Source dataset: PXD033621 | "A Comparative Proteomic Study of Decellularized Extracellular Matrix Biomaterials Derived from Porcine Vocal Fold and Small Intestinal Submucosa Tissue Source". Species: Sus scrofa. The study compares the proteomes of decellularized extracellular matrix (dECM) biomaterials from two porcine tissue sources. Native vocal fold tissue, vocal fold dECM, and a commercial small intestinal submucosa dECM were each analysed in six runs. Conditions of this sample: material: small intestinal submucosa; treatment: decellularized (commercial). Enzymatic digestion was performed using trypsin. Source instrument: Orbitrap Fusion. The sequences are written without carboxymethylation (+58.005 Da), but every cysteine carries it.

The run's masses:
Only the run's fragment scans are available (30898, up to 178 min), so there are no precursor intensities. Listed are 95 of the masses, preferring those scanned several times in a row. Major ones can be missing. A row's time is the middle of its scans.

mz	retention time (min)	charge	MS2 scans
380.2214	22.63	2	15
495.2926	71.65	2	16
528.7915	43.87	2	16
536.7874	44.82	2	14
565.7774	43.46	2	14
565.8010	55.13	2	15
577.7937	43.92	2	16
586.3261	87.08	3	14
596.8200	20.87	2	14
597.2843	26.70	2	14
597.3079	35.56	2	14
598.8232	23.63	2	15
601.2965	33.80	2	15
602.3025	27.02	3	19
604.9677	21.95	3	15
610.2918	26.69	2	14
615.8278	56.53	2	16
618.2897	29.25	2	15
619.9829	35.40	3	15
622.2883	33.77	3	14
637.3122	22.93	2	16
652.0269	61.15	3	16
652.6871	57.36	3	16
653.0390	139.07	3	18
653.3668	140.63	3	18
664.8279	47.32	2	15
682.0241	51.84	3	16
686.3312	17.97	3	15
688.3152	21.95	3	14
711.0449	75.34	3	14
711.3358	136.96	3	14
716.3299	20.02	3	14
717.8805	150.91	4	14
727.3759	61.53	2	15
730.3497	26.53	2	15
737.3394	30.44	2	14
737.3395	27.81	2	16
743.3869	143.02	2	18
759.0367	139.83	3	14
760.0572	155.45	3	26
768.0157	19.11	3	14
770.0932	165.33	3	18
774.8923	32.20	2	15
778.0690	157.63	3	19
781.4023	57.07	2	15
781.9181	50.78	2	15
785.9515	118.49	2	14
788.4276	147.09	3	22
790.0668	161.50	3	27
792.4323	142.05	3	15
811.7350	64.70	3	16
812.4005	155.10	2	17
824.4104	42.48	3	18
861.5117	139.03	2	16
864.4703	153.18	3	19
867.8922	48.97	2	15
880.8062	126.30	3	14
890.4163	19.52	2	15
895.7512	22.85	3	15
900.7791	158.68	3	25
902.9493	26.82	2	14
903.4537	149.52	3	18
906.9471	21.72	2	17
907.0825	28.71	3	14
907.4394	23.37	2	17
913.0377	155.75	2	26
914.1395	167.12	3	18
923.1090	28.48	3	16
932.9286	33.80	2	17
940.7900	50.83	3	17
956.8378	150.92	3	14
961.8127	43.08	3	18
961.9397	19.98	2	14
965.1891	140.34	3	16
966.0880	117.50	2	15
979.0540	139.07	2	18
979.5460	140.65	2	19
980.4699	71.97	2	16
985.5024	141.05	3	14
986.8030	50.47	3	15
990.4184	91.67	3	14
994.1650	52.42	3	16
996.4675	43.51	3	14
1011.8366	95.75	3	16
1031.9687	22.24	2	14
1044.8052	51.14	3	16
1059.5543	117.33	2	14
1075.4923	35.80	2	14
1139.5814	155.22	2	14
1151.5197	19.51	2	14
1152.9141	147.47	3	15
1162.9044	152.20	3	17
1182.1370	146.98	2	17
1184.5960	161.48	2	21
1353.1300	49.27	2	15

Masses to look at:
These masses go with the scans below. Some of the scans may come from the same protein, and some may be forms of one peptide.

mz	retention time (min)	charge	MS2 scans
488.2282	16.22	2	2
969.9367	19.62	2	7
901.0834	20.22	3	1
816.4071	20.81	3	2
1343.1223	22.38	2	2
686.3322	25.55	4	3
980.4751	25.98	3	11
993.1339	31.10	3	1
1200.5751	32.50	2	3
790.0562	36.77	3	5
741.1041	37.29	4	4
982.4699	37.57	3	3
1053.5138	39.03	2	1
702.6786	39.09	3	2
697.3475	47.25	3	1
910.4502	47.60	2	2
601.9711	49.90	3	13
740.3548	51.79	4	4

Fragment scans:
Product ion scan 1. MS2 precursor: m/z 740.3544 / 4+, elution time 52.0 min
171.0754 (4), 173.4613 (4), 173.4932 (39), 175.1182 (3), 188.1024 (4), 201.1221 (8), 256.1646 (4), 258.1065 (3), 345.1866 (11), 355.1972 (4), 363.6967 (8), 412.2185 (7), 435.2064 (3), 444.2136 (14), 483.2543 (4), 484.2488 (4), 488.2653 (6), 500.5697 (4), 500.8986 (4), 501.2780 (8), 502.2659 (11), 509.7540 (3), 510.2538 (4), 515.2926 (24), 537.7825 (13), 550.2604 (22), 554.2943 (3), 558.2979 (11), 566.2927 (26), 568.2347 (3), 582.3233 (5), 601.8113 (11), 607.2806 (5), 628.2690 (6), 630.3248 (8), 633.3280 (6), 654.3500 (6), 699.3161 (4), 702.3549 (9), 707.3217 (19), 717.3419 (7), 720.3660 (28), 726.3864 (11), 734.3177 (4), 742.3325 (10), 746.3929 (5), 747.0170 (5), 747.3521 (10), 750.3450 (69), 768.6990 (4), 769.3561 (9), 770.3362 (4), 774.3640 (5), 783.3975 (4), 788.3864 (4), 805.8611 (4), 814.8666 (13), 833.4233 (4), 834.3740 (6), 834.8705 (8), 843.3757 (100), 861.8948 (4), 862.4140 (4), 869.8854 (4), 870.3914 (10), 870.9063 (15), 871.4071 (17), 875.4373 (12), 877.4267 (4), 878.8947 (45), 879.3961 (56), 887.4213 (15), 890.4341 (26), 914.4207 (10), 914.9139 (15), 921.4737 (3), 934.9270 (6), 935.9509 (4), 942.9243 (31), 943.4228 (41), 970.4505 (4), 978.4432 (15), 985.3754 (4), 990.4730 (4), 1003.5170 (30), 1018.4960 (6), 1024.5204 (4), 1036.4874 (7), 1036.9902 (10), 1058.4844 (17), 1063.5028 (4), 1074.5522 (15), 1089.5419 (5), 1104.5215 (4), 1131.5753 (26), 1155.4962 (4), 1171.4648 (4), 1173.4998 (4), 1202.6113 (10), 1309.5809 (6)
Top hit: GPP[Oxidation]GPQGLP[Oxidation]GLAGAAGEP[Oxidation]GRDGNP[Oxidation]GSDGLP[Oxidation]GR
ID confidence: 0.50
Alternatives: GP[Oxidation]PGPQGLP[Oxidation]GLAGAAGEP[Oxidation]GRDGNP[Oxidation]GSDGLP[Oxidation]GR (0.15)
Too few site-determining ions to place the modification firmly.
Peak annotations, taking the likeliest candidate: 175.12: y1 +R, 345.19: y3 +P[Oxidation]G, 515.29: y5 +GL, 630.32: y6 +D, 717.34: y7 +S, 774.36: y8 +G, 887.42: y9 +P[Oxidation], 444.21: y9^2, 1058.48: y11 +GN, 1173.50: y12 +D, 750.35: y15^2 +P[Oxidation]GR, 500.57: y15^3, 814.87: y16^2 +E, 843.38: y17^2 +G, 878.89: y18^2 +A, 914.42: y19^2 +A, 942.92: y20^2 +G, 978.44: y21^2 +A, 1063.50: y23^2 +GL, 747.02: y24^3 +P[Oxidation], 550.26: b6, 607.28: b7 +G, 720.37: b8 +L, 833.42: b9 +P[Oxidation], 890.43: b10 +G, 1003.52: b11 +L, 1074.55: b12 +A, 1131.58: b13 +G, 1202.61: b14 +A, 1036.49: b23^2, 870.39: y9-NH3, 435.21: y9-H2O^2, 1155.50: y12-H2O, 805.86: y16-H2O^2, 834.37: y17-H2O^2, 834.87: y17-NH3^2, 869.89: y18-H2O^2, 702.35: b8-H2O, 171.08: P[Oxidation]G internal, 258.11: AGE internal, 355.20: P[Oxidation]GLA internal, 412.22: QGLP[Oxidation] internal, 483.25: P[Oxidation]GLAGA internal, 566.29: P[Oxidation]GPQGL internal, 747.35: y24^3 isotope, 879.40: y18^2 isotope, 943.42: y20^2 isotope, 1036.99: b23^2 isotope

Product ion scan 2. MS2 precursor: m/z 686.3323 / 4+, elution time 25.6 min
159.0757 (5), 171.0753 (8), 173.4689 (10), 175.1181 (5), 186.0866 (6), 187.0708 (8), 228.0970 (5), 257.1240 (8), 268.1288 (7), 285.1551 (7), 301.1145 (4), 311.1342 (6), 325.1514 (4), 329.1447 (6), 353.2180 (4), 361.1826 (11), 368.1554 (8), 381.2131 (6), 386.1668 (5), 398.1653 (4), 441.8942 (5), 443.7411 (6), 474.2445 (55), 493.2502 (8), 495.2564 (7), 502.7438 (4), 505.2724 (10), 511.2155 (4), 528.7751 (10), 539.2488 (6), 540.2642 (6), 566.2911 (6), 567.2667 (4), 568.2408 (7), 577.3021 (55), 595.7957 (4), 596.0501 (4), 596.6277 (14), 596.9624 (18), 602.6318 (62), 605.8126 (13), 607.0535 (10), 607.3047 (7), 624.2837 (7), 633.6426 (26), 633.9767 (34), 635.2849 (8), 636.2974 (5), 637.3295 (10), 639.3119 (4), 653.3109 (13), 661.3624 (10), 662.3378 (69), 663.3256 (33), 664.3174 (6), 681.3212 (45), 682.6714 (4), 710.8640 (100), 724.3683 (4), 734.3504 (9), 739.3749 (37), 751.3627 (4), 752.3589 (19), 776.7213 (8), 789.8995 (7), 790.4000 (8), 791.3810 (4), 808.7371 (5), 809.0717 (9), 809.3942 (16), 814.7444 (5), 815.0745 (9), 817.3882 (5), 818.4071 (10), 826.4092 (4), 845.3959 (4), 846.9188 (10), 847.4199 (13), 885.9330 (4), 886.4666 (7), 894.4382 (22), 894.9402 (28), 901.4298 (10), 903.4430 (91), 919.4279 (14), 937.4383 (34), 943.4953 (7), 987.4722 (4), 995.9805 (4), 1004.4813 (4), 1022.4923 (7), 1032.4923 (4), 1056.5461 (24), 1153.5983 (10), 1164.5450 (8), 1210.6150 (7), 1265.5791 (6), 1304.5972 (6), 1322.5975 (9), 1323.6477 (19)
Top hit: no reliable match

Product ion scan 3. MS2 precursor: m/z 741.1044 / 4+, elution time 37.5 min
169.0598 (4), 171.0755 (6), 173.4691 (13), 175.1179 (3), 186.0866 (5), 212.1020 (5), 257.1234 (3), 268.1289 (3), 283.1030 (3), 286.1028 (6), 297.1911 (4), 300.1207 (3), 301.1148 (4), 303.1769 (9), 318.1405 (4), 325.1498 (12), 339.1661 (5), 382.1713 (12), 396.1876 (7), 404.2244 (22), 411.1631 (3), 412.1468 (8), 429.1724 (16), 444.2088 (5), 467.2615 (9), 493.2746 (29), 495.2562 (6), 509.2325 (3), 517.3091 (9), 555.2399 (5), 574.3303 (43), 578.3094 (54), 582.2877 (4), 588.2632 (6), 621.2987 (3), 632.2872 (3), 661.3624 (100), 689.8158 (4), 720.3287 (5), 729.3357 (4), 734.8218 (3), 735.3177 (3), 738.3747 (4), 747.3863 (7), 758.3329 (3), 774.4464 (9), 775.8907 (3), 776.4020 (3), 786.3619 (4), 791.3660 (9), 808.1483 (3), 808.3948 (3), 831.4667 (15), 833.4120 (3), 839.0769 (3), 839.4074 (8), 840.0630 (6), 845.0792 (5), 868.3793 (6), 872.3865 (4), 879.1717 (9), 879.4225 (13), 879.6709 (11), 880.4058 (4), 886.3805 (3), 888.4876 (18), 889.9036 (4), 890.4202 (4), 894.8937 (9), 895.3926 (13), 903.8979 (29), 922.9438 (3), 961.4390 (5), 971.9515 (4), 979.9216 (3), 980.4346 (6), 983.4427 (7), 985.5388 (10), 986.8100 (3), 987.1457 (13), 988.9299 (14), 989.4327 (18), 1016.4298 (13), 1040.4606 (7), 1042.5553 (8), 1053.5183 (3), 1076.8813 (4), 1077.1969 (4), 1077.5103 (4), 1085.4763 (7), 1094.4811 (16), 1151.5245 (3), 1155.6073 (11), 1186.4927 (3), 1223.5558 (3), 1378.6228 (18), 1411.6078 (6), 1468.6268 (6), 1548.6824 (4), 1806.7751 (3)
Top hit: GDAGQP[Oxidation]GEKGSP[Oxidation]GP[Oxidation]QGPP[Oxidation]GAP[Oxidation]GPGGISGITGAR
ID confidence: 0.65
Peak annotations: 175.12: y1 +R, 303.18: y3 +GA, 404.22: y4 +T, 517.31: y5 +I, 574.33: y6 +G, 661.36: y7 +S, 774.45: y8 +I, 831.47: y9 +G, 888.49: y10 +G, 985.54: y11 +P, 493.27: y11^2, 1042.56: y12 +G, 1155.61: y13 +P[Oxidation], 578.31: y13^2, 747.39: y17^2, 1053.52: y24^2, 845.08: y28^3, 301.11: b4, 429.17: b5 +Q, 1411.61: b15, 1468.63: b16 +G, 734.82: b16^2, 868.38: b19^2 +PP[Oxidation]G, 1806.78: b20 +A, 903.90: b20^2, 988.93: b22^2 +P[Oxidation]G, 1094.48: b25^2 +PGG, 283.10: b4-H2O, 411.16: b5-H2O, 412.15: b5-NH3, 895.39: b10-H2O, 894.89: b20-H2O^2, 979.92: b22-H2O^2, 1085.48: b25-H2O^2, 171.08: P[Oxidation]G internal, 186.09: GQ internal, 212.10: GPG internal, 257.12: AGQ internal, 268.13: GPP[Oxidation] internal, 300.12: P[Oxidation]GE internal, 325.15: GPP[Oxidation]G internal, 339.17: PP[Oxidation]GA internal, 382.17: P[Oxidation]GPGG internal, 396.19: P[Oxidation]QGP internal, 495.26: P[Oxidation]GPGGI internal, 509.23: P[Oxidation]QGPP[Oxidation] internal, 735.32: b16^2 isotope, 989.43: b22^2 isotope

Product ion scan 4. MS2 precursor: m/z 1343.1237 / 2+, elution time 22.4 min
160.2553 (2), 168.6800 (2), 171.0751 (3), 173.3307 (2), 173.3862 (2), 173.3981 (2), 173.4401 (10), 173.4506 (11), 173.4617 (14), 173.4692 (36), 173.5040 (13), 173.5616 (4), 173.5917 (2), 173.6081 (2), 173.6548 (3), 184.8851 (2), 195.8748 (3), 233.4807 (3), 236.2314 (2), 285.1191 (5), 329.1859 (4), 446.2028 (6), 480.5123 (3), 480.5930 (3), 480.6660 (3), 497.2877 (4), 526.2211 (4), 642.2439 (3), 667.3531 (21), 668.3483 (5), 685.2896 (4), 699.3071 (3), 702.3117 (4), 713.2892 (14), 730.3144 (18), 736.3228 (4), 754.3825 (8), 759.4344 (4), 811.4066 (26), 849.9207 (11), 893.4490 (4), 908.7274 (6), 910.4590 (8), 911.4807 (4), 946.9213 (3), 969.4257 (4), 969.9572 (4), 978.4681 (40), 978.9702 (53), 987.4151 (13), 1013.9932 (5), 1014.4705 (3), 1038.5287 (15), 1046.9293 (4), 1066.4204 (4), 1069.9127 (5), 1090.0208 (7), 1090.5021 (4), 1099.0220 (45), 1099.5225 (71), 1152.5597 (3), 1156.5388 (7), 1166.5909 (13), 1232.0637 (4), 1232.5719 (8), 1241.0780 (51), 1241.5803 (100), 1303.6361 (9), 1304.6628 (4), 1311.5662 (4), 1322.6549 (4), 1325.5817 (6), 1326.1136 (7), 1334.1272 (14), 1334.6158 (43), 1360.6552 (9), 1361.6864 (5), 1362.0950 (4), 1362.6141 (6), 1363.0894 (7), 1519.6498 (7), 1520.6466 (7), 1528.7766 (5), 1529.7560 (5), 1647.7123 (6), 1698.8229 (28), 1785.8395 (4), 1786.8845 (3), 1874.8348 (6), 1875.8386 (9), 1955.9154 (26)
Top hit: GFP[Oxidation]GNP[Oxidation]GAP[Oxidation]GSP[Oxidation]GPAGHQGAVGSP[Oxidation]GPAGPR
ID confidence: 0.70
Peak annotations: 497.29: y5, 667.35: y7 +P[Oxidation]G, 754.38: y8 +S, 811.41: y9 +G, 910.46: y10 +V, 1038.53: y12 +GA, 1166.59: y13 +Q, 1303.64: y14 +H, 1360.66: y15 +G, 1528.78: y17 +PA, 1698.82: y19 +P[Oxidation]G, 849.92: y19^2, 1785.84: y20 +S, 893.45: y20^2, 1955.92: y22 +P[Oxidation]G, 978.47: y22^2, 1013.99: y23^2 +A, 1099.02: y25^2 +P[Oxidation]G, 1241.08: y28^2 +P[Oxidation]GN, 730.31: b8, 987.42: b11 +P[Oxidation]GS, 1325.58: b15, 1519.65: b17 +GH, 1647.71: b18 +Q, 1874.83: b21 +GAV, 969.96: y22-NH3^2, 1090.02: y25-H2O^2, 1090.50: y25-NH3^2, 1232.06: y28-H2O^2, 1232.57: y28-NH3^2, 642.24: b7-NH3, 713.29: b8-NH3, 1334.13: parent-H2O^2, 1334.62: parent-NH3^2, 171.08: P[Oxidation]G internal, 285.12: P[Oxidation]GN internal, 526.22: P[Oxidation]GNP[Oxidation]GA internal, 978.97: y22^2 isotope, 1099.52: y25^2 isotope, 1241.58: y28^2 isotope, 1520.65: b17 isotope, 1875.84: b21 isotope

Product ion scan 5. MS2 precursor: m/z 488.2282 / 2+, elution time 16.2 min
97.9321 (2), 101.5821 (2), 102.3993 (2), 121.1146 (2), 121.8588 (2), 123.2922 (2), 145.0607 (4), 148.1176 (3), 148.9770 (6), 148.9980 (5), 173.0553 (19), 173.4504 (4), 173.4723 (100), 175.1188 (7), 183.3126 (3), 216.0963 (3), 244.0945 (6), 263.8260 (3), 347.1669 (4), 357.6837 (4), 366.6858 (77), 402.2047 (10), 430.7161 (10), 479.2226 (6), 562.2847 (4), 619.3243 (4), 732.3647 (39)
Top hit: DGAP[Oxidation]GSKGDR
ID confidence: 0.90
Peak annotations: 175.12: y1 +R, 347.17: y3 +GD, 619.32: y6 +GSK, 732.36: y7 +P[Oxidation], 366.69: y7^2, 402.20: y8^2 +A, 430.72: y9^2 +G, 173.06: b2 +DG, 244.09: b3 +A, 357.68: y7-H2O^2, 145.06: a2, 216.10: a3, 479.22: parent-H2O^2

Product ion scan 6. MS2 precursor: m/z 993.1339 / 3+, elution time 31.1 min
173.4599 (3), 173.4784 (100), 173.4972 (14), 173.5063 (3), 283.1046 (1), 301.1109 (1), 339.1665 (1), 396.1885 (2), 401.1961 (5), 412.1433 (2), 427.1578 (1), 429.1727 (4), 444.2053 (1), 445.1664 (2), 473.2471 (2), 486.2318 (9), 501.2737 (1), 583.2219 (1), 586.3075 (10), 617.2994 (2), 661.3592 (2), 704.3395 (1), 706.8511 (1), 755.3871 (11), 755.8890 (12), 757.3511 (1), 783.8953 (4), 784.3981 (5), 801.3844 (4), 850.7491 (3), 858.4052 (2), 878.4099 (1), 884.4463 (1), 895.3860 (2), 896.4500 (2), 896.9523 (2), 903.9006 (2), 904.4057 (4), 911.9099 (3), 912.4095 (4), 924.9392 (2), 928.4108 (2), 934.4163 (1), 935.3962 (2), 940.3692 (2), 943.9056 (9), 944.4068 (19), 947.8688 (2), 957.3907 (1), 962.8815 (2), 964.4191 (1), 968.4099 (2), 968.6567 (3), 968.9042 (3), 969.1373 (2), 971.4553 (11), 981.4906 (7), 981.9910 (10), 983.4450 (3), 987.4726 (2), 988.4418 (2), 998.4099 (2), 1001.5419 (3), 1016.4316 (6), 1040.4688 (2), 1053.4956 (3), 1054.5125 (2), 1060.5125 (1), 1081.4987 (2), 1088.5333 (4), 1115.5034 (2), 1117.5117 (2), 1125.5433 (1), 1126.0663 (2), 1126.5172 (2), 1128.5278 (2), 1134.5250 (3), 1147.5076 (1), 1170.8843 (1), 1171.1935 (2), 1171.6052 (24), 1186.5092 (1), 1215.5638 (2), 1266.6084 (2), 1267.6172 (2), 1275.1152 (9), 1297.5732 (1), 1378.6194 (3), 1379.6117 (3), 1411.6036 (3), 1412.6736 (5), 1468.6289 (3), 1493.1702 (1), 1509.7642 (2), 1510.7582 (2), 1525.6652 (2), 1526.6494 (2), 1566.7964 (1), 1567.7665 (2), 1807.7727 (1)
Top hit: GDAGQP[Oxidation]GEKGSP[Oxidation]GP[Oxidation]QGPP[Oxidation]GAP[Oxidation]GP[Oxidation]GGISGITGAR
ID confidence: 0.35
Peak annotations: 661.36: y7, 1001.54: y11, 501.27: y11^2, 1171.61: y13 +P[Oxidation]G, 586.31: y13^2, 706.85: y16^2 +P[Oxidation]GA, 1509.76: y17 +P, 755.39: y17^2, 1566.80: y18 +G, 783.90: y18^2, 1125.54: y25^2, 1275.12: y28^2 +P[Oxidation]GE, 301.11: b4, 429.17: b5 +Q, 1411.60: b15, 1468.63: b16 +G, 903.90: b20^2, 1266.61: y28-NH3^2, 283.10: b4-H2O, 412.14: b5-NH3, 895.39: b10-H2O, 987.47: parent-NH3^3, 339.17: PP[Oxidation]GA internal, 396.19: P[Oxidation]QGP internal, 755.89: y17^2 isotope, 784.40: y18^2 isotope, 904.41: b20^2 isotope, 1510.76: y17 isotope

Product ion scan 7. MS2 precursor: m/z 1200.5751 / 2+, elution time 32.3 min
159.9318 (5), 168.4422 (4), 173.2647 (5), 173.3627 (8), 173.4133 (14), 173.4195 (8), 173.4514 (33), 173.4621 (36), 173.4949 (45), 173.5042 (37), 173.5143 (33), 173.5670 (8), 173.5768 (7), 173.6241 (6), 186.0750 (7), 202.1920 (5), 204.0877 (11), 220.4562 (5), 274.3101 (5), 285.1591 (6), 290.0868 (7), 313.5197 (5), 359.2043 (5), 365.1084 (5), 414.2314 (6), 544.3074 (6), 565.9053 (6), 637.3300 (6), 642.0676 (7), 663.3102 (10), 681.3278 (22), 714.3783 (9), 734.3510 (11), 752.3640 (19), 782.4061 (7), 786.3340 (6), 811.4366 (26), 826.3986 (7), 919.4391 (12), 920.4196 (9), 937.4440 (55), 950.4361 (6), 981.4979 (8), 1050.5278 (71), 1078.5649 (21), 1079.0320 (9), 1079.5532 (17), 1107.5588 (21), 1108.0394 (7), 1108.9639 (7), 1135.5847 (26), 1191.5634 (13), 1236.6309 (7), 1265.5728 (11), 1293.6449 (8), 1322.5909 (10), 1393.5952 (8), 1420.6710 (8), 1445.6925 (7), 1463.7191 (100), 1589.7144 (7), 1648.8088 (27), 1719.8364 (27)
Top hit: GEGGPP[Oxidation]GIAGQP[Oxidation]GGTGPP[Oxidation]GPP[Oxidation]GP[Oxidation]QGVK
ID confidence: 0.65
Peak annotations: 544.31: y5, 714.38: y7 +P[Oxidation]G, 811.44: y8 +P, 981.50: y10 +P[Oxidation]G, 1078.56: y11 +P, 1135.58: y12 +G, 1236.63: y13 +T, 1293.64: y14 +G, 1463.72: y16 +P[Oxidation]G, 1648.81: y18 +GQ, 1719.84: y19 +A, 1050.53: y23^2, 1079.03: y24^2 +G, 1107.56: y25^2 +G, 681.33: b8, 752.36: b9 +A, 937.44: b11 +GQ, 1265.57: b15, 1322.59: b16 +G, 1589.71: b19 +PP[Oxidation]G, 414.23: y4-NH3, 1445.69: y16-H2O, 663.31: b8-H2O, 734.35: b9-H2O, 919.44: b11-H2O, 920.42: b11-NH3, 1191.56: parent-H2O^2, 285.16: QGV internal

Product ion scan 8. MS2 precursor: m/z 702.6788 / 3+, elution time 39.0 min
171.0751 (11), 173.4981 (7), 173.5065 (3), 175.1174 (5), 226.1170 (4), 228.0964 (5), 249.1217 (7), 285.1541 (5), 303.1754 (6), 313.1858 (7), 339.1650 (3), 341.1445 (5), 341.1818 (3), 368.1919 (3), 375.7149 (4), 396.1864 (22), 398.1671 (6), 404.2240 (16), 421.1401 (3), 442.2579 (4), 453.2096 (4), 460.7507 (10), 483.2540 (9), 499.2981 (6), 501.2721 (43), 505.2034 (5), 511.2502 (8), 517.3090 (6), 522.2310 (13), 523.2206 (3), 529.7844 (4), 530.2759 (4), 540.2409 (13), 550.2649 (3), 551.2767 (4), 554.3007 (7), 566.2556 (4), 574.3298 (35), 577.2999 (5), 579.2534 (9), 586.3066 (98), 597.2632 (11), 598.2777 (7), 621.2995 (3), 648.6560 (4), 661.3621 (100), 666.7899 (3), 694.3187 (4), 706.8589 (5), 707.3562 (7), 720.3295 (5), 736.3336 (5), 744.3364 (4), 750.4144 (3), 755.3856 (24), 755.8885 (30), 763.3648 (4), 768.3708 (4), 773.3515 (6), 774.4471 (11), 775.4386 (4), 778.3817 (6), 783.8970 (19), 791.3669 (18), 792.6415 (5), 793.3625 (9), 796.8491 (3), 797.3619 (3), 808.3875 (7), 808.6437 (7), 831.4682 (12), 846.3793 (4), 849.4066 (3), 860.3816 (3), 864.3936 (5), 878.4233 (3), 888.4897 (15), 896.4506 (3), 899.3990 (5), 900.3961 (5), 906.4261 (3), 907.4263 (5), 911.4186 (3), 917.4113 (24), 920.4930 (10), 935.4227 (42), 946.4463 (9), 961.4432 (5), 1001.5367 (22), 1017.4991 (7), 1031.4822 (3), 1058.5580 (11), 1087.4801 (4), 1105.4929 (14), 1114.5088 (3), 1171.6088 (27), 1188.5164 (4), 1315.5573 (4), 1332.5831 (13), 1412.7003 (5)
Top hit: GSP[Oxidation]GPQGPP[Oxidation]GAP[Oxidation]GP[Oxidation]GGISGITGAR
ID confidence: 0.70
Peak annotations: 175.12: y1 +R, 303.18: y3 +GA, 404.22: y4 +T, 517.31: y5 +I, 574.33: y6 +G, 661.36: y7 +S, 774.45: y8 +I, 831.47: y9 +G, 888.49: y10 +G, 1001.54: y11 +P[Oxidation], 501.27: y11^2, 1058.56: y12 +G, 529.78: y12^2, 1171.61: y13 +P[Oxidation], 586.31: y13^2, 1412.70: y16 +P[Oxidation]GA, 706.86: y16^2, 755.39: y17^2 +P, 783.90: y18^2 +G, 896.45: y20^2 +PQ, 540.24: b6, 597.26: b7 +G, 694.32: b8 +P, 935.42: b11 +P[Oxidation]GA, 1105.49: b13 +P[Oxidation]G, 1332.58: b16 +P[Oxidation]GG, 499.30: y5-H2O, 577.30: y13-H2O^2, 522.23: b6-H2O, 579.25: b7-H2O, 846.38: b10-H2O, 917.41: b11-H2O, 1087.48: b13-H2O, 1315.56: b16-NH3, 907.43: a11, 171.08: P[Oxidation]G internal, 226.12: PQ internal, 228.10: GP[Oxidation]G internal, 339.17: PP[Oxidation]GA internal, 341.14: P[Oxidation]GP[Oxidation]G internal, 341.18: P[Oxidation]GGI internal, 396.19: P[Oxidation]GPQ internal, 398.17: P[Oxidation]GP[Oxidation]GG internal, 453.21: P[Oxidation]GPQG internal, 511.25: P[Oxidation]GP[Oxidation]GGI internal, 550.26: P[Oxidation]GPQGP internal, 707.36: y16^2 isotope, 755.89: y17^2 isotope

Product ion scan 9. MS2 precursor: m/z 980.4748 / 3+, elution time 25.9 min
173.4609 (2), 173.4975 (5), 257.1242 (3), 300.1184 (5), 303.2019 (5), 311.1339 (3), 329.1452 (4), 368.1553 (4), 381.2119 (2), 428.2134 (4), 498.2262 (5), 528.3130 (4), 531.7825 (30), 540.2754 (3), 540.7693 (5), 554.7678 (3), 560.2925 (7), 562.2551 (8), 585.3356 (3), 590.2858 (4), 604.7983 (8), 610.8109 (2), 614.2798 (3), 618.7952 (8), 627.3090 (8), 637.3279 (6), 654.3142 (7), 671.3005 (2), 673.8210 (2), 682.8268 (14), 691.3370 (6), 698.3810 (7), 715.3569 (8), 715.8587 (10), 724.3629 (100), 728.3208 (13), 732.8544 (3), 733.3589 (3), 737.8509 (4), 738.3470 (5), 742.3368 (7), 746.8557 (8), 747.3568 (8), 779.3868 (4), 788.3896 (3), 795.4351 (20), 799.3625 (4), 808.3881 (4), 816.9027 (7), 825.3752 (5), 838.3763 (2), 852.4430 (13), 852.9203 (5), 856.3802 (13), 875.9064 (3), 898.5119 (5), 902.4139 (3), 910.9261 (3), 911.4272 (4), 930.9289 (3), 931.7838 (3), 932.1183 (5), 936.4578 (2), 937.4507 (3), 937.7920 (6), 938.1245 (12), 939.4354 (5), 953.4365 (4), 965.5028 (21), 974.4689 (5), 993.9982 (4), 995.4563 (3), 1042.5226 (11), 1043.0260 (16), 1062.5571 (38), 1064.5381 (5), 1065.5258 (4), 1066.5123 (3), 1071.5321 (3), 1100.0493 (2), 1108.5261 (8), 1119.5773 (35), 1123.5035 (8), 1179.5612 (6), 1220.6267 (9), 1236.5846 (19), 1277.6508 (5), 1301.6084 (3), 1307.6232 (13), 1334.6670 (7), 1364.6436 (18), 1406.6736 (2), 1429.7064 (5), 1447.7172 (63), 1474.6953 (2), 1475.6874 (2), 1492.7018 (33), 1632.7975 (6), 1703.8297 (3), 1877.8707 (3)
Top hit: GAP[Oxidation]GEKGEGGPP[Oxidation]GIAGQP[Oxidation]GGTGPP[Oxidation]GPP[Oxidation]GPQGVK
ID confidence: 0.55
Peak annotations: 303.20: y3 +GVK, 528.31: y5 +PQ, 585.34: y6 +G, 698.38: y7 +P[Oxidation], 795.44: y8 +P, 965.50: y10 +P[Oxidation]G, 1062.56: y11 +P, 531.78: y11^2, 1119.58: y12 +G, 560.29: y12^2, 1220.63: y13 +T, 610.81: y13^2, 1277.65: y14 +G, 1334.67: y15 +G, 1447.72: y16 +P[Oxidation], 724.36: y16^2, 788.39: y17^2 +Q, 1632.80: y18 +G, 816.90: y18^2, 1703.83: y19 +A, 994.00: y22^2 +P[Oxidation]GI, 1042.52: y23^2 +P, 937.79: y31^3, 742.34: b8, 799.36: b9 +G, 856.38: b10 +G, 953.44: b11 +P, 1123.50: b13 +P[Oxidation]G, 562.26: b13^2, 1236.58: b14 +I, 618.80: b14^2, 1307.62: b15 +A, 654.31: b15^2, 1364.64: b16 +G, 682.83: b16^2, 1492.70: b17 +Q, 746.86: b17^2, 910.93: b21^2, 1877.87: b22 +G, 939.44: b22^2, 1429.71: y16-H2O, 715.36: y16-H2O^2, 779.39: y17-H2O^2, 808.39: y18-NH3^2, 838.38: b10-H2O, 673.82: b16-H2O^2, 1474.70: b17-H2O, 1475.69: b17-NH3, 737.85: b17-H2O^2, 738.35: b17-NH3^2, 902.41: b21-NH3^2, 930.93: b22-NH3^2, 974.47: parent-H2O^3, 257.12: AGQ internal, 300.12: P[Oxidation]GE internal, 329.15: P[Oxidation]GGT internal, 381.21: PP[Oxidation]GI internal, 428.21: P[Oxidation]GEK internal, 540.28: P[Oxidation]GIAGQ internal, 614.28: P[Oxidation]GEKGE internal, 715.86: y16-H2O^2 isotope, 747.36: b17^2 isotope, 911.43: b21^2 isotope, 938.12: y31^3 isotope, 1043.03: y23^2 isotope

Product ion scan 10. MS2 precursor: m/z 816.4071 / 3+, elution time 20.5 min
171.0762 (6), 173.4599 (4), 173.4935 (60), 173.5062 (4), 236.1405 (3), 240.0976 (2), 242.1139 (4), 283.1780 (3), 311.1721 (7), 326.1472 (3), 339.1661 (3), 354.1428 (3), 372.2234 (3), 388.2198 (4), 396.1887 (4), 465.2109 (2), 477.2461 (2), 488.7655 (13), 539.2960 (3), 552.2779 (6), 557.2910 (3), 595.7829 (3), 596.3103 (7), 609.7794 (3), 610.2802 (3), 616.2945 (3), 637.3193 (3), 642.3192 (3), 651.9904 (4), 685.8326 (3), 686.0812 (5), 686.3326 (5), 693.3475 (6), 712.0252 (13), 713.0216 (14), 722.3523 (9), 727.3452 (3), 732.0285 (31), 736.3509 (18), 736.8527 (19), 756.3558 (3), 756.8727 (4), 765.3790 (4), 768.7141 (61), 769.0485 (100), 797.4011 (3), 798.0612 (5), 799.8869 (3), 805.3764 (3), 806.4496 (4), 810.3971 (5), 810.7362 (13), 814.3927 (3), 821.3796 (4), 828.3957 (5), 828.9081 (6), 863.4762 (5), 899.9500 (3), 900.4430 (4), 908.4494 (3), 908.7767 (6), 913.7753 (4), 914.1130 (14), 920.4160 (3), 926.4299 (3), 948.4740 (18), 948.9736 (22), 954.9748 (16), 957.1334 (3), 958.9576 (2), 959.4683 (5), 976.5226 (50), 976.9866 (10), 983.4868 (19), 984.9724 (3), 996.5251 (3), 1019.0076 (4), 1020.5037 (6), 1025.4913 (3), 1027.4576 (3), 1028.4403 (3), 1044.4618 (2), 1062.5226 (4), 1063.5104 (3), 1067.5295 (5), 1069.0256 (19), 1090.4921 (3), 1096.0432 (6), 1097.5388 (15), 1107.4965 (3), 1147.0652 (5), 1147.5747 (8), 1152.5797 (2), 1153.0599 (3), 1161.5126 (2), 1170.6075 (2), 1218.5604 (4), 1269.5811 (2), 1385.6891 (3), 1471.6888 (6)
Top hit: GPVGPSGPP[Oxidation]GKDGASGHP[Oxidation]GPIGPP[Oxidation]GPR
ID confidence: 0.65
Peak annotations: 539.30: y5, 596.31: y6 +G, 806.45: y8 +PI, 863.48: y9 +G, 976.52: y10 +P[Oxidation], 488.77: y10^2, 557.29: y11^2 +H, 1170.61: y12 +G, 1385.69: y15 +GAS, 693.35: y15^2, 899.95: y19^2, 948.47: y20^2 +P, 976.99: y21^2 +G, 1020.50: y22^2 +S, 1069.03: y23^2 +P, 1097.54: y24^2 +G, 732.03: y24^3, 1147.07: y25^2 +V, 797.40: y26^3 +P, 311.17: b4, 552.28: b7 +PSG, 1062.52: b12, 595.78: b14^2 +GA, 1471.69: b17 +SGH, 736.35: b17^2, 821.38: b19^2 +P[Oxidation]G, 954.97: b22^2 +PIG, 236.14: b3-H2O, 477.25: b6-H2O, 727.35: b17-H2O^2, 283.18: a4, 810.40: parent-H2O^3, 810.74: parent-NH3^3, 242.11: GPS internal, 339.17: PSGP internal, 736.85: b17^2 isotope, 948.97: y20^2 isotope, 1147.57: y25^2 isotope

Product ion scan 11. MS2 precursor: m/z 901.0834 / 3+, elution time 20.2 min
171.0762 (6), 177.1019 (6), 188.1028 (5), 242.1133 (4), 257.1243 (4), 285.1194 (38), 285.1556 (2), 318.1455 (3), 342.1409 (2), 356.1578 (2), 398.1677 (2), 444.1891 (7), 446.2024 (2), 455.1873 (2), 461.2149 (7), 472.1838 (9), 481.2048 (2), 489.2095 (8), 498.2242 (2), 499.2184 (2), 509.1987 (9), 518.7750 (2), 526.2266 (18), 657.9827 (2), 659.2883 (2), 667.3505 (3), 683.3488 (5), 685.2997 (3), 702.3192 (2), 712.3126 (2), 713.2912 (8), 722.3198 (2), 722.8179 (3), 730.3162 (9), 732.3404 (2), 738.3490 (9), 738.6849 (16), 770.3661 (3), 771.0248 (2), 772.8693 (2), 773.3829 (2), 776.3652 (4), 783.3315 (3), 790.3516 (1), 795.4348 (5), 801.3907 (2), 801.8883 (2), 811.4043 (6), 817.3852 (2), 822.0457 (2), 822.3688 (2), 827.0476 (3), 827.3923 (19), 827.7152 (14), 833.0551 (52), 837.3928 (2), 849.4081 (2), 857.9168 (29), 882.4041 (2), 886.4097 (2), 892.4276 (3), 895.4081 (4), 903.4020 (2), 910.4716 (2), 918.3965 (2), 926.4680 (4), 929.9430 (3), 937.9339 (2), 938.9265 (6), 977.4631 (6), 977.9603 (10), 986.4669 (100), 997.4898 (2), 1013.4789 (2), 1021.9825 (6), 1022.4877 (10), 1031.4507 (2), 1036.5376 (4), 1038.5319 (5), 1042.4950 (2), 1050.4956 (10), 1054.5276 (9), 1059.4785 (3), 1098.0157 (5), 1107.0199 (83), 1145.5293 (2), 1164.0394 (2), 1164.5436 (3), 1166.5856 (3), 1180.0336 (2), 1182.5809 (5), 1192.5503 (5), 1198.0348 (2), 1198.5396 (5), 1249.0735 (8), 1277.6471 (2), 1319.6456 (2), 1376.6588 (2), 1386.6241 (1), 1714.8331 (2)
Top hit: GFP[Oxidation]GNP[Oxidation]GAP[Oxidation]GSP[Oxidation]GPAGHQGAVGSP[Oxidation]GP[Oxidation]AGPR
ID confidence: 0.35
Alternatives: GFP[Oxidation]GNP[Oxidation]GAP[Oxidation]GSP[Oxidation]GPAGHQGAVGSP[Oxidation]GPAGP[Oxidation]R (0.35)
Too few site-determining ions to place the modification firmly.
Peak annotations, taking the likeliest candidate: 683.35: y7, 827.39: y9 +GS, 926.47: y10 +V, 1054.53: y12 +GA, 1182.58: y13 +Q, 1319.65: y14 +H, 1376.66: y15 +G, 801.39: y18^2 +GPA, 1714.83: y19 +P[Oxidation], 857.92: y19^2, 929.94: y21^2 +GS, 986.47: y22^2 +P[Oxidation], 1021.98: y23^2 +A, 1050.50: y24^2 +G, 1107.02: y25^2 +P[Oxidation], 1164.04: y26^2 +N, 1192.55: y27^2 +G, 1249.07: y28^2 +P[Oxidation], 833.06: y28^3, 318.15: b3 +GFP[Oxidation], 489.21: b5 +GN, 730.32: b8 +P[Oxidation]GA, 937.93: b21^2, 849.41: y19-NH3^2, 892.43: y20-H2O^2, 977.46: y22-H2O^2, 977.96: y22-NH3^2, 1013.48: y23-NH3^2, 1098.02: y25-H2O^2, 472.18: b5-NH3, 712.31: b8-H2O, 713.29: b8-NH3, 177.10: a2, 461.21: a5, 702.32: a8, 895.41: parent-NH3^3, 171.08: P[Oxidation]G internal, 242.11: P[Oxidation]GA internal, 257.12: QGA internal, 285.12: P[Oxidation]GN internal, 285.16: GAVG internal, 342.14: GNP[Oxidation]G internal, 356.16: NP[Oxidation]GA internal, 398.17: P[Oxidation]GNP[Oxidation] internal, 455.19: P[Oxidation]GNP[Oxidation]G internal, 499.22: P[Oxidation]GAP[Oxidation]GS internal, 526.23: P[Oxidation]GNP[Oxidation]GA internal, 801.89: y18^2 isotope, 1022.49: y23^2 isotope, 1164.54: y26^2 isotope

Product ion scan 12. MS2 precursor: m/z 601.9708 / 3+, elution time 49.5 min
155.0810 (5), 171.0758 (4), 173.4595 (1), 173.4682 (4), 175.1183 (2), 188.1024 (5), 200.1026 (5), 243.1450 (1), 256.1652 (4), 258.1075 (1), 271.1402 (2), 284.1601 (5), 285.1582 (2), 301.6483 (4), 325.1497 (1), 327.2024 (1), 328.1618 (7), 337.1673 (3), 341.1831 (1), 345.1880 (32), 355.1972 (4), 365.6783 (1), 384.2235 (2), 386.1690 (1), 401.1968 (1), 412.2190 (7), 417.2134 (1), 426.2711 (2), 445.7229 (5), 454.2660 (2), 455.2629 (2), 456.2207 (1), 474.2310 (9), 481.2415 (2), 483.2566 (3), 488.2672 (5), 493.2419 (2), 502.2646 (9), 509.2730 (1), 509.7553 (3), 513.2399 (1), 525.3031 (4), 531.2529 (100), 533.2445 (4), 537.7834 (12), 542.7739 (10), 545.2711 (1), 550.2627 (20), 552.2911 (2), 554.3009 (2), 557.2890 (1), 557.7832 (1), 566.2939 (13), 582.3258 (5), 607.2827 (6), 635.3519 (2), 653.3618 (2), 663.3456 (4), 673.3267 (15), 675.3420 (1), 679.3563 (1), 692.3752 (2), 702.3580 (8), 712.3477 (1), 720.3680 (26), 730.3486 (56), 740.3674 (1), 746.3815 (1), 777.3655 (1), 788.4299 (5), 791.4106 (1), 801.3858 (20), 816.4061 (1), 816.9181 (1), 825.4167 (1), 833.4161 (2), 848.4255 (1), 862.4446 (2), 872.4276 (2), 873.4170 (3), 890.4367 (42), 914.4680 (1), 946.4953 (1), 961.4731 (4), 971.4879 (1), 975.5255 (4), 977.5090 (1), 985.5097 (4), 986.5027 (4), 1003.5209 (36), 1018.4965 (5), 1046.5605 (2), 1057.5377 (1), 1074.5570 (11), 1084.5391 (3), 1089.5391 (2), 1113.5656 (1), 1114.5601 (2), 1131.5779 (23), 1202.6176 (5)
Top hit: GPP[Oxidation]GPQGLP[Oxidation]GLAGAAGEP[Oxidation]GR
ID confidence: 0.70
Peak annotations: 175.12: y1 +R, 345.19: y3 +P[Oxidation]G, 474.23: y4 +E, 531.25: y5 +G, 301.65: y6^2 +A, 673.33: y7 +A, 337.17: y7^2, 730.35: y8 +G, 365.68: y8^2, 801.39: y9 +A, 401.20: y9^2, 914.47: y10 +L, 971.49: y11 +G, 1084.54: y12 +P[Oxidation], 542.77: y12^2, 825.42: y18^2, 155.08: b2 +GP, 325.15: b4 +P[Oxidation]G, 550.26: b6 +PQ, 607.28: b7 +G, 720.37: b8 +L, 833.42: b9 +P[Oxidation], 890.44: b10 +G, 1003.52: b11 +L, 1074.56: b12 +A, 1131.58: b13 +G, 1202.62: b14 +A, 328.16: y3-NH3, 456.22: y4-H2O, 513.24: y5-H2O, 816.41: y18-H2O^2, 702.36: b8-H2O, 872.43: b10-H2O, 873.42: b10-NH3, 985.51: b11-H2O, 986.50: b11-NH3, 1057.54: b12-NH3, 1113.57: b13-H2O, 1114.56: b13-NH3, 692.38: a8, 862.44: a10, 975.53: a11, 1046.56: a12, 171.08: P[Oxidation]G internal, 200.10: AGA internal, 258.11: AGE internal, 271.14: AGAA internal, 284.16: GLP[Oxidation] internal, 341.18: GLP[Oxidation]G internal, 355.20: P[Oxidation]GLA internal, 412.22: QGLP[Oxidation] internal, 483.26: P[Oxidation]GLAGA internal, 493.24: PP[Oxidation]GPQ internal, 509.27: PQGLP[Oxidation] internal, 566.29: P[Oxidation]GPQGL internal

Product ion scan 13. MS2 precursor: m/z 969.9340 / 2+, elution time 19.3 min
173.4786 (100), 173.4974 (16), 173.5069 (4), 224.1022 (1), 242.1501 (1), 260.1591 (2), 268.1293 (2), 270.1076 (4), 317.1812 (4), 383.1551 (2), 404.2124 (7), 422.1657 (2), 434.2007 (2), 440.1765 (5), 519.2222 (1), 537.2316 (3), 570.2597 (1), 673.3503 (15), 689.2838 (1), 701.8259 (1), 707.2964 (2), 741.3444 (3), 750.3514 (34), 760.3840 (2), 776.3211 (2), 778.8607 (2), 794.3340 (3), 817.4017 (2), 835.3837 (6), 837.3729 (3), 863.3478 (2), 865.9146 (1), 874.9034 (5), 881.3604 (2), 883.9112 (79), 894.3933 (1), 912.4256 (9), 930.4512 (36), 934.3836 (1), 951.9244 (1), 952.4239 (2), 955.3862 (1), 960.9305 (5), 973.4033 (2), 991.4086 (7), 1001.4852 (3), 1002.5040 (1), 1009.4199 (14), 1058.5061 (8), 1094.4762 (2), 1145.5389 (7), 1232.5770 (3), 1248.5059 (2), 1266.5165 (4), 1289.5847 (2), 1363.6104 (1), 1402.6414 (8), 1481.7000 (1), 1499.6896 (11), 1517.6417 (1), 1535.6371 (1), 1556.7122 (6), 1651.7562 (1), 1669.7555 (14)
Top hit: DGPP[Oxidation]GPP[Oxidation]GSSGAP[Oxidation]GSP[Oxidation]GVSGP[Oxidation]K
ID confidence: 0.75
Peak annotations: 260.16: y2 +P[Oxidation]K, 317.18: y3 +G, 404.21: y4 +S, 673.35: y7 +P[Oxidation]GV, 760.38: y8 +S, 817.40: y9 +G, 930.45: y10 +P[Oxidation], 1001.49: y11 +A, 1058.51: y12 +G, 1145.54: y13 +S, 1232.58: y14 +S, 1289.58: y15 +G, 1402.64: y16 +P[Oxidation], 701.83: y16^2, 1499.69: y17 +P, 750.35: y17^2, 1556.71: y18 +G, 778.86: y18^2, 1669.76: y19 +P[Oxidation], 835.38: y19^2, 883.91: y20^2 +P, 912.43: y21^2 +G, 270.11: b3 +DGP, 383.16: b4 +P[Oxidation], 440.18: b5 +G, 537.23: b6 +P, 707.30: b8 +P[Oxidation]G, 794.33: b9 +S, 881.36: b10 +S, 1009.42: b12 +GA, 1266.52: b15 +P[Oxidation]GS, 242.15: y2-H2O, 741.34: y17-H2O^2, 1651.76: y19-H2O, 874.90: y20-H2O^2, 422.17: b5-H2O, 519.22: b6-H2O, 689.28: b8-H2O, 776.32: b9-H2O, 863.35: b10-H2O, 991.41: b12-H2O, 1248.51: b15-H2O, 1517.64: b18-H2O, 960.93: parent-H2O^2, 268.13: GPP[Oxidation] internal

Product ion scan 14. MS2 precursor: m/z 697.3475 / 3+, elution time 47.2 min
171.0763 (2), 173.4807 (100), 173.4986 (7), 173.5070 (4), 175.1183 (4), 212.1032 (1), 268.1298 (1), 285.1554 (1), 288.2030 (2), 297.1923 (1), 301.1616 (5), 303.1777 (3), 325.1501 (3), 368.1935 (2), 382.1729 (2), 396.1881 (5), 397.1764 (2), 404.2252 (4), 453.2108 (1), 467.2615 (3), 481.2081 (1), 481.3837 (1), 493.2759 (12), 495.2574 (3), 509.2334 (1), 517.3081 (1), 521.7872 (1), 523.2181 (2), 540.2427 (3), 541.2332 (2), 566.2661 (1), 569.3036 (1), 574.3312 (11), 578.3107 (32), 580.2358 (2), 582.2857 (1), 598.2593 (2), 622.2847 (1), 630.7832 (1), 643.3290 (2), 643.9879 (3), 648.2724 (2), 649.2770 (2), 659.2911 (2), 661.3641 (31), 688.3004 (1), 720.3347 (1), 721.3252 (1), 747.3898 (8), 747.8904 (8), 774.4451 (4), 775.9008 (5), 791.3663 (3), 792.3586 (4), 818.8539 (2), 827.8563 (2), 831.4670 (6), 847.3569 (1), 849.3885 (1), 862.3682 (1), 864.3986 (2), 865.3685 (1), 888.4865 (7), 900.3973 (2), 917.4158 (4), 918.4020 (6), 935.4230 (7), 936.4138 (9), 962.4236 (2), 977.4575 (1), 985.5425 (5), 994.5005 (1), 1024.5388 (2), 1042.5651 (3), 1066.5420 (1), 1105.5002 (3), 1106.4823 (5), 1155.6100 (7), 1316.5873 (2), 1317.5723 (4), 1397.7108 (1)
Top hit: GSP[Oxidation]GPQGPP[Oxidation]GAP[Oxidation]GPGGISGITGAR
ID confidence: 0.65
Peak annotations: 175.12: y1 +R, 303.18: y3 +GA, 404.23: y4 +T, 517.31: y5 +I, 574.33: y6 +G, 661.36: y7 +S, 774.45: y8 +I, 831.47: y9 +G, 888.49: y10 +G, 985.54: y11 +P, 493.28: y11^2, 1042.57: y12 +G, 521.79: y12^2, 1155.61: y13 +P[Oxidation], 578.31: y13^2, 747.39: y17^2, 775.90: y18^2 +G, 540.24: b6, 935.42: b11, 1105.50: b13 +P[Oxidation]G, 1316.59: b16 +PGG, 569.30: y13-H2O^2, 523.22: b6-NH3, 580.24: b7-NH3, 847.36: b10-NH3, 917.42: b11-H2O, 918.40: b11-NH3, 171.08: P[Oxidation]G internal, 212.10: GPG internal, 268.13: P[Oxidation]GP internal, 325.15: GPP[Oxidation]G internal, 382.17: P[Oxidation]GPGG internal, 396.19: P[Oxidation]GPQ internal, 453.21: P[Oxidation]GPQG internal, 495.26: P[Oxidation]GPGGI internal, 509.23: PP[Oxidation]GAP[Oxidation]G internal, 747.89: y17^2 isotope

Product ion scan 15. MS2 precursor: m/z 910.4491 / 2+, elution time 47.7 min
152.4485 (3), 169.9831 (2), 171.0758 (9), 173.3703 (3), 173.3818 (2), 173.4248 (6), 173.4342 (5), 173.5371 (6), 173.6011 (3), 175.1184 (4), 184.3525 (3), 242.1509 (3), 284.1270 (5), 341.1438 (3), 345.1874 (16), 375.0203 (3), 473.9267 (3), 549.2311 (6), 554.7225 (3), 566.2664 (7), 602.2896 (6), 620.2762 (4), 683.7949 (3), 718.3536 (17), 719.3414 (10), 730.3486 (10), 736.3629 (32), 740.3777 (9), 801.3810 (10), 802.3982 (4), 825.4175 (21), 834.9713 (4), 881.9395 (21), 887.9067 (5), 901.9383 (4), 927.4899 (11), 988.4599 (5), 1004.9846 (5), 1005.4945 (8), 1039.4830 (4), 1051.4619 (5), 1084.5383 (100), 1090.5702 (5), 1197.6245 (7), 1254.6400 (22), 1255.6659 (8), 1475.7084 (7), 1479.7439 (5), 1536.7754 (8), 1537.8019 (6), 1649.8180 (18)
Top hit: GP[Oxidation]P[Oxidation]GPQGLP[Oxidation]GLAGAAGEP[Oxidation]GR
ID confidence: 0.75
Peak annotations: 175.12: y1 +R, 345.19: y3 +P[Oxidation]G, 602.29: y6 +AGE, 730.35: y8 +GA, 801.38: y9 +A, 1084.54: y12 +P[Oxidation]GL, 1197.62: y13 +L, 1254.64: y14 +G, 1479.74: y16 +PQ, 740.38: y16^2, 1536.78: y17 +G, 1649.82: y18 +P[Oxidation], 825.42: y18^2, 881.94: y19^2 +P[Oxidation], 171.08: b2 +GP[Oxidation], 284.13: b3 +P[Oxidation], 341.14: b4 +G, 566.27: b6 +PQ, 736.36: b8 +GL, 1090.57: b12, 1475.71: b17, 549.23: b6-NH3, 718.35: b8-H2O, 719.34: b8-NH3, 901.94: parent-NH3^2, 242.15: GLA internal

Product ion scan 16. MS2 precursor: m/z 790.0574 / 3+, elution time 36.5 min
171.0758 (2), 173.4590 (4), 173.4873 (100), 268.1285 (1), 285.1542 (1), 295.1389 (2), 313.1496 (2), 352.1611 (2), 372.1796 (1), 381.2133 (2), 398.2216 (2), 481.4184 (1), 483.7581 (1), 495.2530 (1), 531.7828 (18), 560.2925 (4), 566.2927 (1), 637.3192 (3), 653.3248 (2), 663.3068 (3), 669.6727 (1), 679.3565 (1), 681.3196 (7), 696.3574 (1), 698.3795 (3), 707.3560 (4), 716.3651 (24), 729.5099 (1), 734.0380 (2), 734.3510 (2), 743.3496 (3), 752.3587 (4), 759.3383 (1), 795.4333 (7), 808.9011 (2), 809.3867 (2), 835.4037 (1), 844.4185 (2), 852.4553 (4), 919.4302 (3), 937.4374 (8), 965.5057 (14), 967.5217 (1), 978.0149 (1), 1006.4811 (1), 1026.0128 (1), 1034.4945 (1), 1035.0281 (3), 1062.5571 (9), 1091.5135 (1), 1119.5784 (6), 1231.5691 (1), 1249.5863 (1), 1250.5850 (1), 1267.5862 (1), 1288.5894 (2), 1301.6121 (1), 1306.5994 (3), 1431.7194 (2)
Top hit: GEGGPP[Oxidation]GIAGQPGGTGPP[Oxidation]GPP[Oxidation]GPQGVK
ID confidence: 0.60
Alternatives: GEGGP[Oxidation]PGIAGQPGGTGPP[Oxidation]GPP[Oxidation]GPQGVK (0.05)
Too few site-determining ions to place the modification firmly.
Peak annotations, taking the likeliest candidate: 698.38: y7, 795.43: y8 +P, 398.22: y8^2, 852.46: y9 +G, 965.51: y10 +P[Oxidation], 1062.56: y11 +P, 531.78: y11^2, 1119.58: y12 +G, 560.29: y12^2, 1431.72: y16, 716.37: y16^2, 808.90: y18^2 +GQ, 844.42: y19^2 +A, 681.32: b8, 752.36: b9 +A, 809.39: b10 +G, 937.44: b11 +Q, 1034.49: b12 +P, 1091.51: b13 +G, 1249.59: b15 +GT, 1306.60: b16 +G, 707.36: y16-H2O^2, 1026.01: y23-NH3^2, 663.31: b8-H2O, 734.35: b9-H2O, 919.43: b11-H2O, 1231.57: b15-H2O, 1288.59: b16-H2O, 653.32: a8, 171.08: P[Oxidation]G internal, 268.13: GPP[Oxidation] internal, 285.15: QGV internal, 313.15: PGGT internal, 381.21: PP[Oxidation]GI internal, 1250.59: b15 isotope

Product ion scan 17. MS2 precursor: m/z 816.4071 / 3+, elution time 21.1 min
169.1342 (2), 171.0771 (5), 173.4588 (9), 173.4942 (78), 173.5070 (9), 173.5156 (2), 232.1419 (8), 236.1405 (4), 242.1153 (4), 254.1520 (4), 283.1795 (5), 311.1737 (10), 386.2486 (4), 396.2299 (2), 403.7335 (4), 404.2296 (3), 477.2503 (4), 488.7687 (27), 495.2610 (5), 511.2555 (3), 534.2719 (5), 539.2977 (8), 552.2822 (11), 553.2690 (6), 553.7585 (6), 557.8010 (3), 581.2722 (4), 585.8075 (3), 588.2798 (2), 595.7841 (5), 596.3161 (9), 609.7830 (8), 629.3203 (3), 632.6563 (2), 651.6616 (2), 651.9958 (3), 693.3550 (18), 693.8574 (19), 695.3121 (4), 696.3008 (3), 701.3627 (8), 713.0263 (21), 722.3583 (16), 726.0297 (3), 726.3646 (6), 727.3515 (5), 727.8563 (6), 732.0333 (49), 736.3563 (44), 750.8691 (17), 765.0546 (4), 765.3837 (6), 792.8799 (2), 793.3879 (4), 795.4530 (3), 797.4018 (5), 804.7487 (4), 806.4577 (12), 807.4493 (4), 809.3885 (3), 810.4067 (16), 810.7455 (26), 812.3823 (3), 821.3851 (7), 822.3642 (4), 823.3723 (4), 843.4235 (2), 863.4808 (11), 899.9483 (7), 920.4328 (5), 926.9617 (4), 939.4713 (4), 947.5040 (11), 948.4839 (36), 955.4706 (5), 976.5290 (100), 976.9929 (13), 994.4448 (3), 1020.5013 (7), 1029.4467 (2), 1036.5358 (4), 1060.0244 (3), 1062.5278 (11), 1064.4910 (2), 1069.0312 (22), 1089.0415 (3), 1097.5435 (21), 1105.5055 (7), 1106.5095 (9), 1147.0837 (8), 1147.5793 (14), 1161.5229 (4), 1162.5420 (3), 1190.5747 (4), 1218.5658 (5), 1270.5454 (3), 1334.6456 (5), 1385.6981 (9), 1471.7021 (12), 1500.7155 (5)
Top hit: GPVGPSGPP[Oxidation]GKDGASGHP[Oxidation]GPIGPP[Oxidation]GPR
ID confidence: 0.65
Peak annotations: 539.30: y5, 596.32: y6 +G, 806.46: y8 +PI, 403.73: y8^2, 863.48: y9 +G, 976.53: y10 +P[Oxidation], 488.77: y10^2, 585.81: y12^2 +GH, 629.32: y13^2 +S, 1385.70: y15 +GA, 693.36: y15^2, 1500.72: y16 +D, 750.87: y16^2, 843.42: y18^2 +GK, 899.95: y19^2 +P[Oxidation], 948.48: y20^2 +P, 976.99: y21^2 +G, 1020.50: y22^2 +S, 1069.03: y23^2 +P, 1097.54: y24^2 +G, 732.03: y24^3, 1147.08: y25^2 +V, 765.05: y25^3, 797.40: y26^3 +P, 254.15: b3 +GPV, 311.17: b4 +G, 495.26: b6 +PS, 552.28: b7 +G, 947.50: b11, 1062.53: b12 +D, 1190.57: b14 +GA, 1334.65: b16 +SG, 1471.70: b17 +H, 736.36: b17^2, 792.88: b18^2 +P[Oxidation], 821.39: b19^2 +G, 1060.02: b24^2, 939.47: y20-H2O^2, 1089.04: y24-NH3^2, 236.14: b3-H2O, 477.25: b6-H2O, 534.27: b7-H2O, 727.35: b17-H2O^2, 812.38: b19-H2O^2, 283.18: a4, 810.41: parent-H2O^3, 810.75: parent-NH3^3, 171.08: P[Oxidation]G internal, 242.12: GPS internal, 396.23: PP[Oxidation]GK internal, 511.26: PP[Oxidation]GKD internal, 693.86: y15^2 isotope, 727.86: b17-H2O^2 isotope, 765.38: y25^3 isotope, 793.39: b18^2 isotope, 1147.58: y25^2 isotope

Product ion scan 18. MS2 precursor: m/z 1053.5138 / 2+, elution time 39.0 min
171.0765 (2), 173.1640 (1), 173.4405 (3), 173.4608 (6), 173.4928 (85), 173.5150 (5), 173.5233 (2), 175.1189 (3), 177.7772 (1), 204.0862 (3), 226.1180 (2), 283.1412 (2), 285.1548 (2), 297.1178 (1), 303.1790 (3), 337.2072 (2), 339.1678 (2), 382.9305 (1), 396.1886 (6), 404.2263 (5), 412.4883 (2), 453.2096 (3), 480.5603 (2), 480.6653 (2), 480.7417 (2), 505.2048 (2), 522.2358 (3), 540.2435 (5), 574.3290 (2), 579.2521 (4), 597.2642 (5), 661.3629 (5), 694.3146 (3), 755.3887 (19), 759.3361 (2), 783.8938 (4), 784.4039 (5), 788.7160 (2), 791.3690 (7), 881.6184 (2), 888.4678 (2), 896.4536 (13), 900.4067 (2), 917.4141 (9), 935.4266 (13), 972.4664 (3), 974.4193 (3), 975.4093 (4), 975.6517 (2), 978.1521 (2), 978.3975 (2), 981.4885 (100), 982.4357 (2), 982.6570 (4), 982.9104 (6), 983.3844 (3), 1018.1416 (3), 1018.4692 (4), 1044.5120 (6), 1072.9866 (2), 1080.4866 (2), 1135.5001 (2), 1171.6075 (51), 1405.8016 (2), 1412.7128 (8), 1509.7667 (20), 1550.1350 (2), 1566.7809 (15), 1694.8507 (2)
Top hit: GSP[Oxidation]GPQGPP[Oxidation]GAP[Oxidation]GP[Oxidation]GGISGITGAR
ID confidence: 0.75
Peak annotations: 175.12: y1 +R, 303.18: y3 +GA, 404.23: y4 +T, 574.33: y6 +GI, 661.36: y7 +S, 1171.61: y13, 1412.71: y16 +P[Oxidation]GA, 1509.77: y17 +P, 755.39: y17^2, 1566.78: y18 +G, 783.89: y18^2, 1694.85: y19 +Q, 896.45: y20^2 +P, 981.49: y22^2 +P[Oxidation]G, 540.24: b6, 597.26: b7 +G, 694.31: b8 +P, 935.43: b11 +P[Oxidation]GA, 297.12: b4-H2O, 522.24: b6-H2O, 579.25: b7-H2O, 917.41: b11-H2O, 1044.51: parent-H2O^2, 171.08: P[Oxidation]G internal, 226.12: PQ internal, 283.14: GPQ internal, 339.17: PP[Oxidation]GA internal, 396.19: P[Oxidation]GPQ internal, 453.21: P[Oxidation]GPQG internal

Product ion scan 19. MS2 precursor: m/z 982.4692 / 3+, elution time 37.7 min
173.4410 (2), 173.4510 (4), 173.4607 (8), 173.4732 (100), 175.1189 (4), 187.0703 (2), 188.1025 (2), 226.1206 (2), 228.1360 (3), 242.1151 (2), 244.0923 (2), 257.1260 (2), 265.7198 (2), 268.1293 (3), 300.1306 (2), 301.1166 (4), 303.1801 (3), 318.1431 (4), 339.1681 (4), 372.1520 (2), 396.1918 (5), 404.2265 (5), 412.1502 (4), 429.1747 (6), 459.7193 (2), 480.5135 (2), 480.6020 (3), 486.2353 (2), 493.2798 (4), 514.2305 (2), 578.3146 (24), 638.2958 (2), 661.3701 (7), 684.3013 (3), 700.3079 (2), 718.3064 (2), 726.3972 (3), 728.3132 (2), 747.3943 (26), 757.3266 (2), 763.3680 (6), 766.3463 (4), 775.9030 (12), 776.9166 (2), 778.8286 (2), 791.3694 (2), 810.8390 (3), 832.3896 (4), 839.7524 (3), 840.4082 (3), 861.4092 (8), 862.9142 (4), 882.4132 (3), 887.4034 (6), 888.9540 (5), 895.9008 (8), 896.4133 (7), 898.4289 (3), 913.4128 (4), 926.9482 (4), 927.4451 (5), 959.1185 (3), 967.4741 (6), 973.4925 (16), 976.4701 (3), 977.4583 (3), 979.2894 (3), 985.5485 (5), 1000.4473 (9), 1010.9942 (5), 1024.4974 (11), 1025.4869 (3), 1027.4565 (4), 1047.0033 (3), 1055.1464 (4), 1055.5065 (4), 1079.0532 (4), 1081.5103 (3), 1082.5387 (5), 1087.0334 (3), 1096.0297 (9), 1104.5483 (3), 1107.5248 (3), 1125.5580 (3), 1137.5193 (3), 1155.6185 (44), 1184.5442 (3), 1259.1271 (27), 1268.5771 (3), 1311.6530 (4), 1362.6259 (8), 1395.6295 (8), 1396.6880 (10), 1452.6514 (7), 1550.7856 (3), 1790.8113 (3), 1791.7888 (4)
Top hit: GDAGQP[Oxidation]GEKGSP[Oxidation]GPQGPP[Oxidation]GAP[Oxidation]GPGGISGITGAR
ID confidence: 0.35
Peak annotations: 175.12: y1 +R, 303.18: y3 +GA, 404.23: y4 +T, 661.37: y7 +SGI, 985.55: y11, 493.28: y11^2, 1155.62: y13 +P[Oxidation]G, 578.31: y13^2, 747.39: y17^2, 1550.79: y18 +G, 775.90: y18^2, 973.49: y22^2, 1259.13: y28^2, 244.09: b3 +GDA, 301.12: b4 +G, 429.17: b5 +Q, 913.41: b10, 1000.45: b11 +S, 1395.63: b15, 1452.65: b16 +G, 1790.81: b20, 895.90: b20^2, 412.15: b5-NH3, 718.31: b16-NH3^2, 766.35: b17-H2O^2, 887.40: b20-NH3^2, 976.47: parent-H2O^3, 226.12: PQ internal, 228.14: GGI internal, 242.12: QP[Oxidation] internal, 257.13: AGQ internal, 268.13: P[Oxidation]GP internal, 339.17: PP[Oxidation]GA internal, 372.15: DAGQ internal, 396.19: P[Oxidation]GPQ internal

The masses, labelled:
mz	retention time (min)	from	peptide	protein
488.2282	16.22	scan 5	DGAP[Oxidation]GSKGDR	COL3A1
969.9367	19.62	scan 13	DGPP[Oxidation]GPP[Oxidation]GSSGAP[Oxidation]GSP[Oxidation]GVSGP[Oxidation]K (uncertain)	COL3A1, if the peptide is right
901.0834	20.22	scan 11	GFP[Oxidation]GNP[Oxidation]GAP[Oxidation]GSP[Oxidation]GPAGHQGAVGSP[Oxidation]GP[Oxidation]AGPR (only a guess)	COL3A1, if the peptide is right
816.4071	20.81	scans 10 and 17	GPVGPSGPP[Oxidation]GKDGASGHP[Oxidation]GPIGPP[Oxidation]GPR (uncertain)	COL3A1, if the peptide is right
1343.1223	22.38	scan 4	GFP[Oxidation]GNP[Oxidation]GAP[Oxidation]GSP[Oxidation]GPAGHQGAVGSP[Oxidation]GPAGPR (uncertain)	COL3A1, if the peptide is right
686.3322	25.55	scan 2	unknown	-
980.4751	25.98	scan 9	GAP[Oxidation]GEKGEGGPP[Oxidation]GIAGQP[Oxidation]GGTGPP[Oxidation]GPP[Oxidation]GPQGVK (uncertain)	COL3A1, if the peptide is right
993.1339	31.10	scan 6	GDAGQP[Oxidation]GEKGSP[Oxidation]GP[Oxidation]QGPP[Oxidation]GAP[Oxidation]GP[Oxidation]GGISGITGAR (only a guess)	COL3A1, if the peptide is right
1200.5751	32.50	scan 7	GEGGPP[Oxidation]GIAGQP[Oxidation]GGTGPP[Oxidation]GPP[Oxidation]GP[Oxidation]QGVK (uncertain)	COL3A1, if the peptide is right
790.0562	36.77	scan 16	GEGGPP[Oxidation]GIAGQPGGTGPP[Oxidation]GPP[Oxidation]GPQGVK (uncertain)	COL3A1, if the peptide is right
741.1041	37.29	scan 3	GDAGQP[Oxidation]GEKGSP[Oxidation]GP[Oxidation]QGPP[Oxidation]GAP[Oxidation]GPGGISGITGAR (uncertain)	COL3A1, if the peptide is right
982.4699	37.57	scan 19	GDAGQP[Oxidation]GEKGSP[Oxidation]GPQGPP[Oxidation]GAP[Oxidation]GPGGISGITGAR (only a guess)	COL3A1, if the peptide is right
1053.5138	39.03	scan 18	GSP[Oxidation]GPQGPP[Oxidation]GAP[Oxidation]GP[Oxidation]GGISGITGAR (uncertain)	COL3A1, if the peptide is right
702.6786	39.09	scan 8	GSP[Oxidation]GPQGPP[Oxidation]GAP[Oxidation]GP[Oxidation]GGISGITGAR (uncertain)	COL3A1, if the peptide is right
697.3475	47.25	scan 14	GSP[Oxidation]GPQGPP[Oxidation]GAP[Oxidation]GPGGISGITGAR (uncertain)	COL3A1, if the peptide is right
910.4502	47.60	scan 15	GP[Oxidation]P[Oxidation]GPQGLP[Oxidation]GLAGAAGEP[Oxidation]GR (uncertain)	COL3A1, if the peptide is right
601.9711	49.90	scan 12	GPP[Oxidation]GPQGLP[Oxidation]GLAGAAGEP[Oxidation]GR (uncertain)	COL3A1, if the peptide is right
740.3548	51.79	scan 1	GPP[Oxidation]GPQGLP[Oxidation]GLAGAAGEP[Oxidation]GRDGNP[Oxidation]GSDGLP[Oxidation]GR (uncertain)	COL3A1, if the peptide is right